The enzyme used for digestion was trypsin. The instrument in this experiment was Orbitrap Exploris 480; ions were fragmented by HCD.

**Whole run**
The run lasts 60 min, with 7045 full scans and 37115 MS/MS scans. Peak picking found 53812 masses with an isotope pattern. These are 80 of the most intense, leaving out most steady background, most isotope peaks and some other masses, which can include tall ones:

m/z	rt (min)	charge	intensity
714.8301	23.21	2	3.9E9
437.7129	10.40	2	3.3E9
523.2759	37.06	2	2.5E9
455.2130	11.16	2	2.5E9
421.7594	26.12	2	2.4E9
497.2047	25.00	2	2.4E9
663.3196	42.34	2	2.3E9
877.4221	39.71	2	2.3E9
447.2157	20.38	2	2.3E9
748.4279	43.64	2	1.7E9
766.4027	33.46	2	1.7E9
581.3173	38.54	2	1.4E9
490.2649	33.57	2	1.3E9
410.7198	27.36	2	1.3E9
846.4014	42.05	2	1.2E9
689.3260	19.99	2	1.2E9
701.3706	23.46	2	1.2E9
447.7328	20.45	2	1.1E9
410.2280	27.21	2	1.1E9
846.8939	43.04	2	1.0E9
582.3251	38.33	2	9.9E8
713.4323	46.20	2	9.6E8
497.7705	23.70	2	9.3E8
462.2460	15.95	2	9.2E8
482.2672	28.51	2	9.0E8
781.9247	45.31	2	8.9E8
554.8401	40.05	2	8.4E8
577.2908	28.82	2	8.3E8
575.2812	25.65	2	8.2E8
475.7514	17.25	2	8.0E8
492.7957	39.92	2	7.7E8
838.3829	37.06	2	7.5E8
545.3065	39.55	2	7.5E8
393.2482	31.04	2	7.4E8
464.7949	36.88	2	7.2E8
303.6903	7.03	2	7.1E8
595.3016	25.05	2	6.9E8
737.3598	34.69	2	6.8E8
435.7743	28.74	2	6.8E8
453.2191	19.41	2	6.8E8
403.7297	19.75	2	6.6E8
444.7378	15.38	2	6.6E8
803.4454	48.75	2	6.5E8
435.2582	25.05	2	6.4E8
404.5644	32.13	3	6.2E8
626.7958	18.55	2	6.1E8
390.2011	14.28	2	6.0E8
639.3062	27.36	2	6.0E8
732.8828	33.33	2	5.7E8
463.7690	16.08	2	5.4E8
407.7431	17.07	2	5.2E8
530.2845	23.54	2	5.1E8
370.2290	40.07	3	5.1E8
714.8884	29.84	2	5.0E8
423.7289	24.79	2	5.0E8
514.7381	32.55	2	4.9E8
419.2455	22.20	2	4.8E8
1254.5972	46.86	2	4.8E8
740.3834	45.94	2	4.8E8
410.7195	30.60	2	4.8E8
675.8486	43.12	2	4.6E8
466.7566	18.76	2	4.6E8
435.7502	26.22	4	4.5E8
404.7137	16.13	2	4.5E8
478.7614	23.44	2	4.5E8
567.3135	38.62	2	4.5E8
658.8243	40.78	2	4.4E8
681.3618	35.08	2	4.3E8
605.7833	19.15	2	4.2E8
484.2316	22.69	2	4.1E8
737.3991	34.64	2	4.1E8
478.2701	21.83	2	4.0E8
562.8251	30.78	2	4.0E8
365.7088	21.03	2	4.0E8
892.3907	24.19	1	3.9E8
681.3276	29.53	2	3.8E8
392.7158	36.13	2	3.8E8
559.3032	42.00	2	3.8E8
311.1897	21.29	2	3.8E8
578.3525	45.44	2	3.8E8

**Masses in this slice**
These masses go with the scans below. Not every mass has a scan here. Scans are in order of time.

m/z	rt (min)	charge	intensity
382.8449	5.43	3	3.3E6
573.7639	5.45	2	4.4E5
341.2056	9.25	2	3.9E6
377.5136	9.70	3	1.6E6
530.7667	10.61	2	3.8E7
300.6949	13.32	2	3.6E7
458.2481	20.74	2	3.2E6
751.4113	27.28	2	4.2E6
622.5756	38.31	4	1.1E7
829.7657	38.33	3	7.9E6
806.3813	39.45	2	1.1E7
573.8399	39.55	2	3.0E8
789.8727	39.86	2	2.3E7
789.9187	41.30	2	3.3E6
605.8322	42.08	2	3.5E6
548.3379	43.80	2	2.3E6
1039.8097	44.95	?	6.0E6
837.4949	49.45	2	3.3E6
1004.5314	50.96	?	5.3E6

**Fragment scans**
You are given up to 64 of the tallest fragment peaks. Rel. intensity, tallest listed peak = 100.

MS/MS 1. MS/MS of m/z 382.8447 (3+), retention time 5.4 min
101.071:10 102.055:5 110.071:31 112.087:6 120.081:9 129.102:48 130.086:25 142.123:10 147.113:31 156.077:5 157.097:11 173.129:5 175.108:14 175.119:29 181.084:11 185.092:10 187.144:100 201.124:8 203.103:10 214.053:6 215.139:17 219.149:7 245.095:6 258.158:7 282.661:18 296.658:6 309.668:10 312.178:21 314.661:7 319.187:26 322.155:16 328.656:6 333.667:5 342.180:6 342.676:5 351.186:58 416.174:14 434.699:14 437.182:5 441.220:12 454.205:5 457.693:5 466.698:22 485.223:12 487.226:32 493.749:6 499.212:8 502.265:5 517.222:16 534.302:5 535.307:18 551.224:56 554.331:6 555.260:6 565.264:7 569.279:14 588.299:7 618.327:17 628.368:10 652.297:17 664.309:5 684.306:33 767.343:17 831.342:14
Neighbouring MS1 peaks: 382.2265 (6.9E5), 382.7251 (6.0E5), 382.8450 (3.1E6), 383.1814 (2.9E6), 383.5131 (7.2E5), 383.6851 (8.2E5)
Peak identities: 175.119 is y1 +R | 312.178 is y2 +H | 441.220 is y3 +E | 569.279 is y4 +Q | 684.306 is y5 +D | 831.342 is y6 +M[+15.9949] | 416.174 is y6++ | 466.698 is y7++ +T | 517.222 is y8++ +T | 215.139 is b2 +IT | 767.343 is y6-CH4SO | 434.699 is y7-CH4SO++ | 457.693 is y7-H2O++ | 485.223 is y8-CH4SO++ | 187.144 is a2 | 101.071 is immonium Q | 102.055 is immonium E | 110.071 is immonium H | 112.087 is immonium R-NH3
ID: ITTM[+15.9949]DQEHR, probability 99%

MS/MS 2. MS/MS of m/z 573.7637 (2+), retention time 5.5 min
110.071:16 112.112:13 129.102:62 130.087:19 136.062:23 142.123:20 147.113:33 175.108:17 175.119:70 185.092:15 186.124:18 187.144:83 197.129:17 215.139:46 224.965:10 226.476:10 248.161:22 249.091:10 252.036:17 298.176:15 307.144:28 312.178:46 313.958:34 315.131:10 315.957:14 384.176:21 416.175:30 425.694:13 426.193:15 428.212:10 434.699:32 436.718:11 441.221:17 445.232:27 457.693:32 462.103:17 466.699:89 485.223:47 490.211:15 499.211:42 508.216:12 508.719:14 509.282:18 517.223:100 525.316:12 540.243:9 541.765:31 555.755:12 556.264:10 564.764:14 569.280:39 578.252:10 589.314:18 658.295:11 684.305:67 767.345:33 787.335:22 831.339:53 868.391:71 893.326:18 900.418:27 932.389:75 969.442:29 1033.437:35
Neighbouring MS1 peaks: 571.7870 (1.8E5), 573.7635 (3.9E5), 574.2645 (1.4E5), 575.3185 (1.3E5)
Same neutral mass as scan 1, at another charge and at about the same time. The peaks in common include that scan's y2, y3, y4, y5, y6, y6++, y7++ and y8++.
Peak identities: 175.119 is y1 +R | 312.178 is y2 +H | 441.221 is y3 +E | 569.280 is y4 +Q | 684.305 is y5 +D | 831.339 is y6 +M[+15.9949] | 416.175 is y6++ | 932.389 is y7 +T | 466.699 is y7++ | 1033.437 is y8 +T | 517.223 is y8++ | 215.139 is b2 +IT | 578.252 is b5 +TM[+15.9949]D | 767.345 is y6-CH4SO | 384.176 is y6-CH4SO++ | 868.391 is y7-CH4SO | 434.699 is y7-CH4SO++ | 457.693 is y7-H2O++ | 969.442 is y8-CH4SO | 485.223 is y8-CH4SO++ | 508.216 is y8-H2O++ | 197.129 is b2-H2O | 298.176 is b3-H2O | 187.144 is a2 | 541.765 is prec-CH4SO++ | 564.764 is prec-H2O++ | 249.091 is internal TM[+15.9949] | 110.071 is immonium H | 508.719 is y8-H2O++ isotope
ID: ITTM[+15.9949]DQEHR, probability 99%

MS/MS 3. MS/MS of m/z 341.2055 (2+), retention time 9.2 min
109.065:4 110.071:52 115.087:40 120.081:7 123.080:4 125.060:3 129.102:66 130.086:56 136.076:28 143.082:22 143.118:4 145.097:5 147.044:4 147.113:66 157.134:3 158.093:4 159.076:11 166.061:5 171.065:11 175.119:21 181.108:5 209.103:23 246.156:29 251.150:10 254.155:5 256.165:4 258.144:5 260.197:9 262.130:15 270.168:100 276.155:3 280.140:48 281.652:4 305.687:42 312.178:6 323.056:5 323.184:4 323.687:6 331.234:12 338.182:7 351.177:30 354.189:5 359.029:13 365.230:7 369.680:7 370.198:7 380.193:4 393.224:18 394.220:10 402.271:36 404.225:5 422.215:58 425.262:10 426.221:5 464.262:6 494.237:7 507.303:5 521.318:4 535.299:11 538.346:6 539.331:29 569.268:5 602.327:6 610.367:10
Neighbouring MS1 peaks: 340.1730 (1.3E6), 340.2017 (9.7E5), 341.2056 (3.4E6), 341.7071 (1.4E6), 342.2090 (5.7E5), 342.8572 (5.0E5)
Peak identities: 147.113 is y1 +K | 260.197 is y2 +I | 331.234 is y3 +A | 402.271 is y4 +A | 539.331 is y5 +H | 270.168 is y5++ | 610.367 is y6 +A | 305.687 is y6++ | 143.082 is b2 +AA | 280.140 is b3 +H | 351.177 is b4 +A | 422.215 is b5 +A | 535.299 is b6 +I | 129.102 is y1-H2O | 130.086 is y1-NH3 | 262.130 is b3-H2O | 115.087 is a2 | 323.184 is a4 | 394.220 is a5 | 507.303 is a6 | 181.108 is internal AH-CO | 209.103 is internal AH | 256.165 is internal AAI | 393.224 is internal HAAI | 110.071 is immonium H
ID: AAHAAIK, probability 99%

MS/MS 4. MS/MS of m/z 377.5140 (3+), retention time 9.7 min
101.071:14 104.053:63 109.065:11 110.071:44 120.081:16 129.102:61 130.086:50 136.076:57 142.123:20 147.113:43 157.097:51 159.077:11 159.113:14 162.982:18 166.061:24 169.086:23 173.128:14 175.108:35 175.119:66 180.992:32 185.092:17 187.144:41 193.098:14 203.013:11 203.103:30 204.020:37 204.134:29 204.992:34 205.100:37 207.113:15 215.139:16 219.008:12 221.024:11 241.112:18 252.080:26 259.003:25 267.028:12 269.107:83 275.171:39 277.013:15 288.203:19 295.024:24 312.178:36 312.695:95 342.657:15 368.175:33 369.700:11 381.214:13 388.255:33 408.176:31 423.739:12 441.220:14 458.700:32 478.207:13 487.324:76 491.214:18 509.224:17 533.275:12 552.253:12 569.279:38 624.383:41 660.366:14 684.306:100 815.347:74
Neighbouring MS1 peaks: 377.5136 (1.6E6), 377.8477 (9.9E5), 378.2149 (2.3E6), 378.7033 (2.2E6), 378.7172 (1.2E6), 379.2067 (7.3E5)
Relative to scan 1, the neutral mass is about 15.99 Da lighter. Recurring here: that scan's b2, y1, y2, y3, y4 and y5. Shifted by that mass, divided by the ion's charge: scan 1's y6 to 815.347, y6++ to 408.176, y7++ to 458.700, y8++ to 509.224.
Peak identities: 175.119 is y1 +R | 312.178 is y2 +H | 441.220 is y3 +E | 569.279 is y4 +Q | 684.306 is y5 +D | 342.657 is y5++ | 815.347 is y6 +M | 408.176 is y6++ | 458.700 is y7++ +T | 509.224 is y8++ +T | 215.139 is b2 +IT | 552.253 is y4-NH3 | 187.144 is a2 | 101.071 is immonium Q | 104.053 is immonium M | 110.071 is immonium H
ID: ITTMDQEHR, probability 99%

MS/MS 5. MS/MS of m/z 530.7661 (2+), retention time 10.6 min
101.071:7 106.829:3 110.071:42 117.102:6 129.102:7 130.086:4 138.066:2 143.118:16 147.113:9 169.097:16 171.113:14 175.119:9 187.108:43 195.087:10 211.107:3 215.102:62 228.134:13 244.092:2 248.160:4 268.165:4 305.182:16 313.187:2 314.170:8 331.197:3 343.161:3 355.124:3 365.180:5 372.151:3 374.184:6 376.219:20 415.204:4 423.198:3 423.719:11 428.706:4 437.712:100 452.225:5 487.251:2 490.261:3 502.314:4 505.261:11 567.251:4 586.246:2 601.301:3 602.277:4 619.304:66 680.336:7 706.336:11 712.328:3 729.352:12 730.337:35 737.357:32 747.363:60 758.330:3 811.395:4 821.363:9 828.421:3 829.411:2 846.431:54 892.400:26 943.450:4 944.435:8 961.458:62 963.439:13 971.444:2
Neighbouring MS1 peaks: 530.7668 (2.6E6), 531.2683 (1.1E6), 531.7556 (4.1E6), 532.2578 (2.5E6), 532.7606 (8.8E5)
Peak identities: 147.113 is y1 +K | 248.160 is y2 +T | 305.182 is y3 +G | 376.219 is y4 +A | 505.261 is y5 +E | 619.304 is y6 +N | 747.363 is y7 +Q | 374.184 is y7++ | 846.431 is y8 +V | 423.719 is y8++ | 961.458 is y9 +D | 215.102 is b2 +VD | 314.170 is b3 +V | 129.102 is y1-H2O | 130.086 is y1-NH3 | 487.251 is y5-H2O | 602.277 is y6-NH3 | 729.352 is y7-H2O | 730.337 is y7-NH3 | 365.180 is y7-H2O++ | 828.421 is y8-H2O | 829.411 is y8-NH3 | 415.204 is y8-NH3++ | 943.450 is y9-H2O | 944.435 is y9-NH3 | 187.108 is a2 | 228.134 is internal VQ | 244.092 is internal NE | 343.161 is internal DVQ | 372.151 is internal QNE | 101.071 is immonium Q
ID: VDVQNEAGTK, probability 99%

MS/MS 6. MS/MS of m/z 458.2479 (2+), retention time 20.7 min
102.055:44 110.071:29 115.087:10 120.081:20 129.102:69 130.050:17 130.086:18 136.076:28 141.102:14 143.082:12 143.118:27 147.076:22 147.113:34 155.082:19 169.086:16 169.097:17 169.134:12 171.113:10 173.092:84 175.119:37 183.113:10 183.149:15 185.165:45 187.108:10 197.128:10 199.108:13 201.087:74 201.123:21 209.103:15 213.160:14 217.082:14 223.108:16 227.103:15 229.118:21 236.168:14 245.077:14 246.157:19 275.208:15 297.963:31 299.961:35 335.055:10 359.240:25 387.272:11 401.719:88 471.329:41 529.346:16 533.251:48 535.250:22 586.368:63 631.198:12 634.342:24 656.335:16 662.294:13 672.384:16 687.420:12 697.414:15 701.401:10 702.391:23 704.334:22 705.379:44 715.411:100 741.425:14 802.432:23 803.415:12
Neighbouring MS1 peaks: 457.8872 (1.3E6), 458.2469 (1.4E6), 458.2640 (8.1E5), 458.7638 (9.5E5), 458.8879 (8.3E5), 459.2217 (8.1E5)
Peak identities: 175.119 is y1 +R | 246.157 is y2 +A | 359.240 is y3 +L | 529.346 is y5 +GL | 586.368 is y6 +G | 715.411 is y7 +E | 201.087 is b2 +AE | 173.092 is a2 | 102.055 is immonium E
ID: AEEGGLLAR, probability 90%

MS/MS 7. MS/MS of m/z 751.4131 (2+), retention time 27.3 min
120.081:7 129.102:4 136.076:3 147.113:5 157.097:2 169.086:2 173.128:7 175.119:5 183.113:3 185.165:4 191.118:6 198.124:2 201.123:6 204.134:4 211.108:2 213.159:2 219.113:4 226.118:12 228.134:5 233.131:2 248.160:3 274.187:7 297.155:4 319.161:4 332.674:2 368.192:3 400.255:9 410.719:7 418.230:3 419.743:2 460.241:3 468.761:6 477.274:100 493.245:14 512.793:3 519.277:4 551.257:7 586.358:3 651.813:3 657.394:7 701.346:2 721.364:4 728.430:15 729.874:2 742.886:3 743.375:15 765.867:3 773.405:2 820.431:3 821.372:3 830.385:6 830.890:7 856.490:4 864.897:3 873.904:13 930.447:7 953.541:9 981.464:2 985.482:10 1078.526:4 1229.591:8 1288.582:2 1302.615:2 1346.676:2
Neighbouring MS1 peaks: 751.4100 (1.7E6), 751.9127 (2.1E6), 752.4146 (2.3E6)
Peak identities: none made
ID: unassigned

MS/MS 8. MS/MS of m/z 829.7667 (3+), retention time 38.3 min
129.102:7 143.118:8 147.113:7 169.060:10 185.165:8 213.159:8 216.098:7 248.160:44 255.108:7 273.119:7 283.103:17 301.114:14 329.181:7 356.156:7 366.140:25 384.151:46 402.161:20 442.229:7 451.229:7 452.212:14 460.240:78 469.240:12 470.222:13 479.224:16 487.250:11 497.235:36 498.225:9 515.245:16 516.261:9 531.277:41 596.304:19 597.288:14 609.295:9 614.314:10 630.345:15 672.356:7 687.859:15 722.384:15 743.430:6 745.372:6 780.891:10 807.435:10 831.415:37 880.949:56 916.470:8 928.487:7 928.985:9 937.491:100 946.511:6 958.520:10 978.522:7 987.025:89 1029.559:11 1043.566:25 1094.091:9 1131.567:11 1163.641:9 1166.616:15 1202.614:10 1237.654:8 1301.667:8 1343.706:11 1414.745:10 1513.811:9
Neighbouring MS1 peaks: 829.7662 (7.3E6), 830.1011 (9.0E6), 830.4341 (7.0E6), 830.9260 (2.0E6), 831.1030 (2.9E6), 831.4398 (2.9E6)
Peak identities: 147.113 is y1 +K | 248.160 is y2 +T | 460.240 is y4 +PD | 531.277 is y5 +A | 630.345 is y6 +V | 743.430 is y7 +I | 958.520 is y9 +SQ | 1029.559 is y10 +A | 1166.616 is y11 +H | 1237.654 is y12 +A | 687.859 is y13++ +H | 745.372 is y14++ +D | 780.891 is y15++ +A | 831.415 is y16++ +T | 880.949 is y17++ +V | 937.491 is y18++ +I | 987.025 is y19++ +V | 1043.566 is y20++ +L | 1094.091 is y21++ +T | 301.114 is b3 +EGN | 402.161 is b4 +T | 515.245 is b5 +L | 614.314 is b6 +V | 129.102 is y1-H2O | 442.229 is y4-H2O | 928.487 is y18-H2O++ | 928.985 is y18-NH3++ | 169.060 is b2-H2O | 283.103 is b3-H2O | 384.151 is b4-H2O | 497.235 is b5-H2O | 596.304 is b6-H2O | 597.288 is b6-NH3 | 273.119 is a3 | 487.250 is a5 | 185.165 is internal LV-CO | 213.159 is internal LV | 216.098 is internal NT | 329.181 is internal NTL
ID: EGNTLVIVTADHAHASQIVAPDTK, probability 99%

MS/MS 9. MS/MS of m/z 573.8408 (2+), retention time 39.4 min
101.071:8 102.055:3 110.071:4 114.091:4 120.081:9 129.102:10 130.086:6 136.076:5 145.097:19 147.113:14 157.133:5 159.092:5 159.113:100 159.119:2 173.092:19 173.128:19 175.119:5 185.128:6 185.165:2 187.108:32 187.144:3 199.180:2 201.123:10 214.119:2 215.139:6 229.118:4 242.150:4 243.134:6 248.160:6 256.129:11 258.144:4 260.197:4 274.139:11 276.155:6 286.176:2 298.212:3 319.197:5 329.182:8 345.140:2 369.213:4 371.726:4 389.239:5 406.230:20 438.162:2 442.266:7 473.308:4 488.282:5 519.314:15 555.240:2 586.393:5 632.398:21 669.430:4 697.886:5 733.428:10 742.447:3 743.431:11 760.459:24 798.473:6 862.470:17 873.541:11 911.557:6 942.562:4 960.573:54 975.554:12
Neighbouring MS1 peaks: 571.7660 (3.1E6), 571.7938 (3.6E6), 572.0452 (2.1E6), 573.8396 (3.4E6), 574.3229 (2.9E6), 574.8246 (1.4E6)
Peak identities: none made
ID: not identified

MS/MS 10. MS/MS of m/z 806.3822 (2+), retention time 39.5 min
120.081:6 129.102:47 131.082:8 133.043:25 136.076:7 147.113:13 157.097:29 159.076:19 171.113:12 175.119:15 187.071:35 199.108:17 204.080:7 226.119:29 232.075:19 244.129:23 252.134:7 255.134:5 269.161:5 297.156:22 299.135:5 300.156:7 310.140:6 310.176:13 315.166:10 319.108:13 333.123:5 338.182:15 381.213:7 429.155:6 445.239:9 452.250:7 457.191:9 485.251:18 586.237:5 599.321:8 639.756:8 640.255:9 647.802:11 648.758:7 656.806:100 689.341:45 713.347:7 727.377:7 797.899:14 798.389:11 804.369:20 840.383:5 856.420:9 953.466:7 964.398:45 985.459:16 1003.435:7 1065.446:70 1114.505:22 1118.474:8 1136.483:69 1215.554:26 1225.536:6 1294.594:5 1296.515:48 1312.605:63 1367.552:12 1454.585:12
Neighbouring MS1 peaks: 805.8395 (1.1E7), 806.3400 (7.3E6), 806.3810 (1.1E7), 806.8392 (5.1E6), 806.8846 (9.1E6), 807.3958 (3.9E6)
Peak identities: 147.113 is y1 +K | 310.176 is y2 +Y | 381.213 is y3 +A | 452.250 is y4 +A | 599.321 is y5 +F | 727.377 is y6 +Q | 856.420 is y7 +E | 985.459 is y8 +E | 1114.505 is y9 +E | 1215.554 is y10 +T | 1312.605 is y11 +P | 656.806 is y11++ | 713.347 is y12++ +L | 187.071 is b2 +DA | 300.156 is b3 +L | 129.102 is y1-H2O | 1294.594 is y11-H2O | 647.802 is y11-H2O++ | 159.076 is a2 | 457.191 is internal PTEE | 586.237 is internal PTEEE | 120.081 is immonium F | 136.076 is immonium Y
ID: DALPTEEEQFAAYK, probability 99%
Apparently also in the isolation window: GVSAC[+57.0215]ATC[+57.0215]DGFFYR, charge 2, m/z 805.84; its peaks: 157.097 is b2 | 175.119 is y1 | 244.129 is b3 | 315.166 is b4 | 338.182 is y2 | 485.251 is y3 | 689.341 is y5 | 804.369 is y6 | 964.398 is y7 | 1065.446 is y8 | 1136.483 is y9 | 1296.515 is y10 | 1367.552 is y11 | 1454.585 is y12

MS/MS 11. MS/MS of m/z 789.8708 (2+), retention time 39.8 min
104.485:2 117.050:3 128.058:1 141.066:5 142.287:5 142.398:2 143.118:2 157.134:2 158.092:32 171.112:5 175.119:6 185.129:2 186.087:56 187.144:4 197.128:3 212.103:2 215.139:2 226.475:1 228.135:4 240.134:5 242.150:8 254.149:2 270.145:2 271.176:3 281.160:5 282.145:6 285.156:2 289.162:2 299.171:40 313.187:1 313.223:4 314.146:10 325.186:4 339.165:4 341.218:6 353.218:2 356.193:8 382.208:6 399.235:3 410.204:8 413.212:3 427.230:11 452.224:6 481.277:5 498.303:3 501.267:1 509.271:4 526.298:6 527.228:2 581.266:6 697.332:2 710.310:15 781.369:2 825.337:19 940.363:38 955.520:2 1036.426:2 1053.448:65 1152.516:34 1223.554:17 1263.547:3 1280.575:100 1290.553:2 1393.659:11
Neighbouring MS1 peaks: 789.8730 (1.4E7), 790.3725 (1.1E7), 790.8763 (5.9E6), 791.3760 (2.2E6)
Peak identities: 175.119 is y1 +R | 289.162 is y2 +N | 452.224 is y3 +Y | 581.266 is y4 +E | 710.310 is y5 +E | 825.337 is y6 +D | 940.363 is y7 +D | 1053.448 is y8 +L | 527.228 is y8++ | 1152.516 is y9 +V | 1223.554 is y10 +A | 1280.575 is y11 +G | 1393.659 is y12 +I | 697.332 is y12++ | 186.087 is b2 +NA | 299.171 is b3 +I | 356.193 is b4 +G | 427.230 is b5 +A | 526.298 is b6 +V | 1036.426 is y8-NH3 | 1263.547 is y11-NH3 | 281.160 is b3-H2O | 282.145 is b3-NH3 | 339.165 is b4-NH3 | 410.204 is b5-NH3 | 509.271 is b6-NH3 | 158.092 is a2 | 271.176 is a3 | 399.235 is a5 | 498.303 is a6 | 143.118 is internal IG-CO | 157.134 is internal AI-CO | 171.112 is internal IG | 185.129 is internal AI | 228.135 is internal GAV | 242.150 is internal AIG | 313.187 is internal AIGA | 341.218 is internal IGAV
ID: NAIGAVLDDEEYNR, probability 99%

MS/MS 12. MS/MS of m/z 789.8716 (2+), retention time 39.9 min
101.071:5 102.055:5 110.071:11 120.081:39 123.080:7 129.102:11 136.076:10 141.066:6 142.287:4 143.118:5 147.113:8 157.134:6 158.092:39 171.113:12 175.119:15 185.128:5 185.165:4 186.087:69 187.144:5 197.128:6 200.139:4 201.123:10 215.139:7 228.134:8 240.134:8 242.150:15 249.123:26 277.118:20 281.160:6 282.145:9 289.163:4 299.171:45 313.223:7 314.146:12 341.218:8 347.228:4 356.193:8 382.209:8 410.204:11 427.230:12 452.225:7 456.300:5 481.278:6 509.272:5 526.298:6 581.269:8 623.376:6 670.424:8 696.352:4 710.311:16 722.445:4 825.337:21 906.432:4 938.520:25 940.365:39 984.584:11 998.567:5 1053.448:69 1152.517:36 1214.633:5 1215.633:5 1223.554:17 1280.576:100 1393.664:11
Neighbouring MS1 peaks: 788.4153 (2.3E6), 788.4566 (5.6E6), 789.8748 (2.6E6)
Same precursor as scan 11 and at about the same time. Recurring here: that scan's y5, y6, y7, y8, y9, y10, y11 and y12.
Peak identities: 175.119 is y1 +R | 289.163 is y2 +N | 452.225 is y3 +Y | 581.269 is y4 +E | 710.311 is y5 +E | 825.337 is y6 +D | 940.365 is y7 +D | 1053.448 is y8 +L | 1152.517 is y9 +V | 1223.554 is y10 +A | 1280.576 is y11 +G | 1393.664 is y12 +I | 186.087 is b2 +NA | 299.171 is b3 +I | 356.193 is b4 +G | 427.230 is b5 +A | 526.298 is b6 +V | 281.160 is b3-H2O | 282.145 is b3-NH3 | 410.204 is b5-NH3 | 509.272 is b6-NH3 | 158.092 is a2 | 143.118 is internal IG-CO | 157.134 is internal AI-CO | 171.113 is internal IG | 185.128 is internal AI | 228.134 is internal GAV | 242.150 is internal AIG | 341.218 is internal IGAV | 102.055 is immonium E | 136.076 is immonium Y
ID: NAIGAVLDDEEYNR, probability 99%

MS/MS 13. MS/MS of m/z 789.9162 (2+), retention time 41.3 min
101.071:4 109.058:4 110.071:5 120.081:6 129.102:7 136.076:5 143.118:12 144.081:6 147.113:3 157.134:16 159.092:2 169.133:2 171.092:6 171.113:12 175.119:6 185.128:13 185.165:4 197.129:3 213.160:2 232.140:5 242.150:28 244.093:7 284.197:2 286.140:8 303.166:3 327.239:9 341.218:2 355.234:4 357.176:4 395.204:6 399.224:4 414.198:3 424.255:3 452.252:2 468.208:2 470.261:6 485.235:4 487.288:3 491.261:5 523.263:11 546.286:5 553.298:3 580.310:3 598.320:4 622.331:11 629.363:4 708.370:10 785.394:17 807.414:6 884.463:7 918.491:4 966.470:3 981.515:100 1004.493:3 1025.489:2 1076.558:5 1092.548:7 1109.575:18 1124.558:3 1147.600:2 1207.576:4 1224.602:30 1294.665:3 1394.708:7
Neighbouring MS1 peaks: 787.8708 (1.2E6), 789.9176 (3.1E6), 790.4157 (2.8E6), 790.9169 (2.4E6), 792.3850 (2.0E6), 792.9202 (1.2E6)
Peak identities: 175.119 is y1 +R | 232.140 is y2 +G | 395.204 is y3 +Y | 523.263 is y4 +Q | 622.331 is y5 +V | 785.394 is y6 +Y | 884.463 is y7 +V | 981.515 is y8 +P | 491.261 is y8++ | 1109.575 is y9 +Q | 1224.602 is y10 +D | 1394.708 is y12 +GL | 185.128 is b2 +AL | 242.150 is b3 +G | 355.234 is b4 +L | 470.261 is b5 +D | 598.320 is b6 +Q | 1092.548 is y9-NH3 | 1207.576 is y10-NH3 | 452.252 is b5-H2O | 580.310 is b6-H2O | 157.134 is a2 | 327.239 is a4 | 143.118 is internal LG-CO | 169.133 is internal PV-CO | 171.113 is internal LG | 197.129 is internal PV | 244.093 is internal DQ | 284.197 is internal LGL | 286.140 is internal GLD | 357.176 is internal LDQ | 399.224 is internal LGLD | 414.198 is internal GLDQ | 101.071 is immonium Q | 136.076 is immonium Y
ID: ALGLDQPVYVQYGR, probability 99%

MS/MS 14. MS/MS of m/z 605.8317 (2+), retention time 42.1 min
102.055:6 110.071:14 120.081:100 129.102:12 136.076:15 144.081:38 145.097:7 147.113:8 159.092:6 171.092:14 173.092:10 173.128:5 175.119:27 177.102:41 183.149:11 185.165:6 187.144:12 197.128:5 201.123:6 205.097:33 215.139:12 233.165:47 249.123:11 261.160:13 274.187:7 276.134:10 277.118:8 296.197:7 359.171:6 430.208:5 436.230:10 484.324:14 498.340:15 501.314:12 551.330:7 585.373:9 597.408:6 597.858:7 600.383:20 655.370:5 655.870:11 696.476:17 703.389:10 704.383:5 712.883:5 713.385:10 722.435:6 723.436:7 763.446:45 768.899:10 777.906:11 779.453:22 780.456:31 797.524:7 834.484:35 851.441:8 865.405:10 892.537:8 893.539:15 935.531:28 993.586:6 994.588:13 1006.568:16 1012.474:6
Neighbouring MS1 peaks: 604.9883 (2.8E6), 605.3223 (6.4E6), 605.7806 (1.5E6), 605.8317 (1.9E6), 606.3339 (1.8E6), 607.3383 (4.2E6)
Peak identities: 175.119 is y1 +R | 274.187 is y2 +V | 501.314 is y4 +NI | 600.383 is y5 +V | 763.446 is y6 +Y | 834.484 is y7 +A | 935.531 is y8 +T | 1006.568 is y9 +A | 205.097 is b2 +GF | 276.134 is b3 +A | 359.171 is b4-H2O | 430.208 is b5-H2O | 177.102 is a2 | 145.097 is internal AT-CO | 173.092 is internal AT | 120.081 is immonium F | 136.076 is immonium Y
ID: GFATAYVNIVR, probability 99%

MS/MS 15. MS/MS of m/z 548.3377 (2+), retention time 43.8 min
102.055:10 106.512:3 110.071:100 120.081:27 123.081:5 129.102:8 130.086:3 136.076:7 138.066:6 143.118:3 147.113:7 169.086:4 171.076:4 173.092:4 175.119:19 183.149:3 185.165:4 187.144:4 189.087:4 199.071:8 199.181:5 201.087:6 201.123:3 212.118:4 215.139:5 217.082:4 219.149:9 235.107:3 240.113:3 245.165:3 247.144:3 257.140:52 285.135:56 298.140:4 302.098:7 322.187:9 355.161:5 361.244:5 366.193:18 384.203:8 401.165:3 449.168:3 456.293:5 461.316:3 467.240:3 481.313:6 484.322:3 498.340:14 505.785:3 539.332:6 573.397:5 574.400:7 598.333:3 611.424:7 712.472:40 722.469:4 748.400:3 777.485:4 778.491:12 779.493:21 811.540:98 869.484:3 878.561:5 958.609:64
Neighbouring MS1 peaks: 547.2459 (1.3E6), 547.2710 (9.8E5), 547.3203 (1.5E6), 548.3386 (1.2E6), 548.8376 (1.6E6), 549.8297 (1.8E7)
Peak identities: 175.119 is y1 +R | 498.340 is y4 +PLL | 611.424 is y5 +L | 712.472 is y6 +T | 811.540 is y7 +V | 958.609 is y8 +F | 285.135 is b2 +HF | 384.203 is b3 +V | 598.333 is b5 +TL | 481.313 is y4-NH3 | 366.193 is b3-H2O | 467.240 is b4-H2O | 257.140 is a2 | 539.332 is prec-H2O++ | 187.144 is internal TL-CO | 201.123 is internal VT | 215.139 is internal TL | 219.149 is internal FV-CO | 247.144 is internal FV | 110.071 is immonium H | 120.081 is immonium F
ID: HFVTLPLLR, probability 99%

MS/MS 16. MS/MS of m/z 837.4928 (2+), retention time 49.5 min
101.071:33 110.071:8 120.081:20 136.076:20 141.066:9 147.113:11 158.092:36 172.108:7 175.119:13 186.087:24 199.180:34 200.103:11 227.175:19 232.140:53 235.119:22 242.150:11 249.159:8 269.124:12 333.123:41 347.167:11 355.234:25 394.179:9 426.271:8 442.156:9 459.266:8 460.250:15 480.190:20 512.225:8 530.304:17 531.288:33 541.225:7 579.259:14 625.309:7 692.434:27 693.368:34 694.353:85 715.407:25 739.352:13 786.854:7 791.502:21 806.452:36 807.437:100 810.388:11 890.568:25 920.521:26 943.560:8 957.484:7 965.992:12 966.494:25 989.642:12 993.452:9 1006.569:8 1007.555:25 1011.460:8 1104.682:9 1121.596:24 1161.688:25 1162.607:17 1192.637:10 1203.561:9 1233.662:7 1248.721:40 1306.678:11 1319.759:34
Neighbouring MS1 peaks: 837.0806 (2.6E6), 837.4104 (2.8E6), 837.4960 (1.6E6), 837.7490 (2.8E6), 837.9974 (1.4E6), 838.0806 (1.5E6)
Peak identities: 147.113 is y1 +K | 692.434 is y6 | 791.502 is y7 +V | 890.568 is y8 +V | 989.642 is y9 +V | 1161.688 is y11 +GD | 1248.721 is y12 +S | 1319.759 is y13 +A | 227.175 is b2 +LL | 355.234 is b3 +Q | 426.271 is b4 +A | 715.407 is y14-H2O++ | 199.180 is a2 | 101.071 is immonium Q | 136.076 is immonium Y
ID: LLQASGDVVVGYLLVK, probability 99%

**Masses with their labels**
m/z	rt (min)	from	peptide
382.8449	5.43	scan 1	ITTM[+15.9949]DQEHR
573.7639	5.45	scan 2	ITTM[+15.9949]DQEHR
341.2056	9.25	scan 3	AAHAAIK
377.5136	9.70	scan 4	ITTMDQEHR
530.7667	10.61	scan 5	VDVQNEAGTK
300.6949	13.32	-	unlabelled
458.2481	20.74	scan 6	AEEGGLLAR
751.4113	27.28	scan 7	unlabelled
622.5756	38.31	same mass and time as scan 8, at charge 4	EGNTLVIVTADHAHASQIVAPDTK
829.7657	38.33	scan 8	EGNTLVIVTADHAHASQIVAPDTK
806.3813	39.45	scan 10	DALPTEEEQFAAYK
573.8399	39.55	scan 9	unlabelled
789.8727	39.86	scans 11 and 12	NAIGAVLDDEEYNR
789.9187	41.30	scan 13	ALGLDQPVYVQYGR
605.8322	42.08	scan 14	GFATAYVNIVR
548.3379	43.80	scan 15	HFVTLPLLR
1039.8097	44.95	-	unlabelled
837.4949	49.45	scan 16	LLQASGDVVVGYLLVK
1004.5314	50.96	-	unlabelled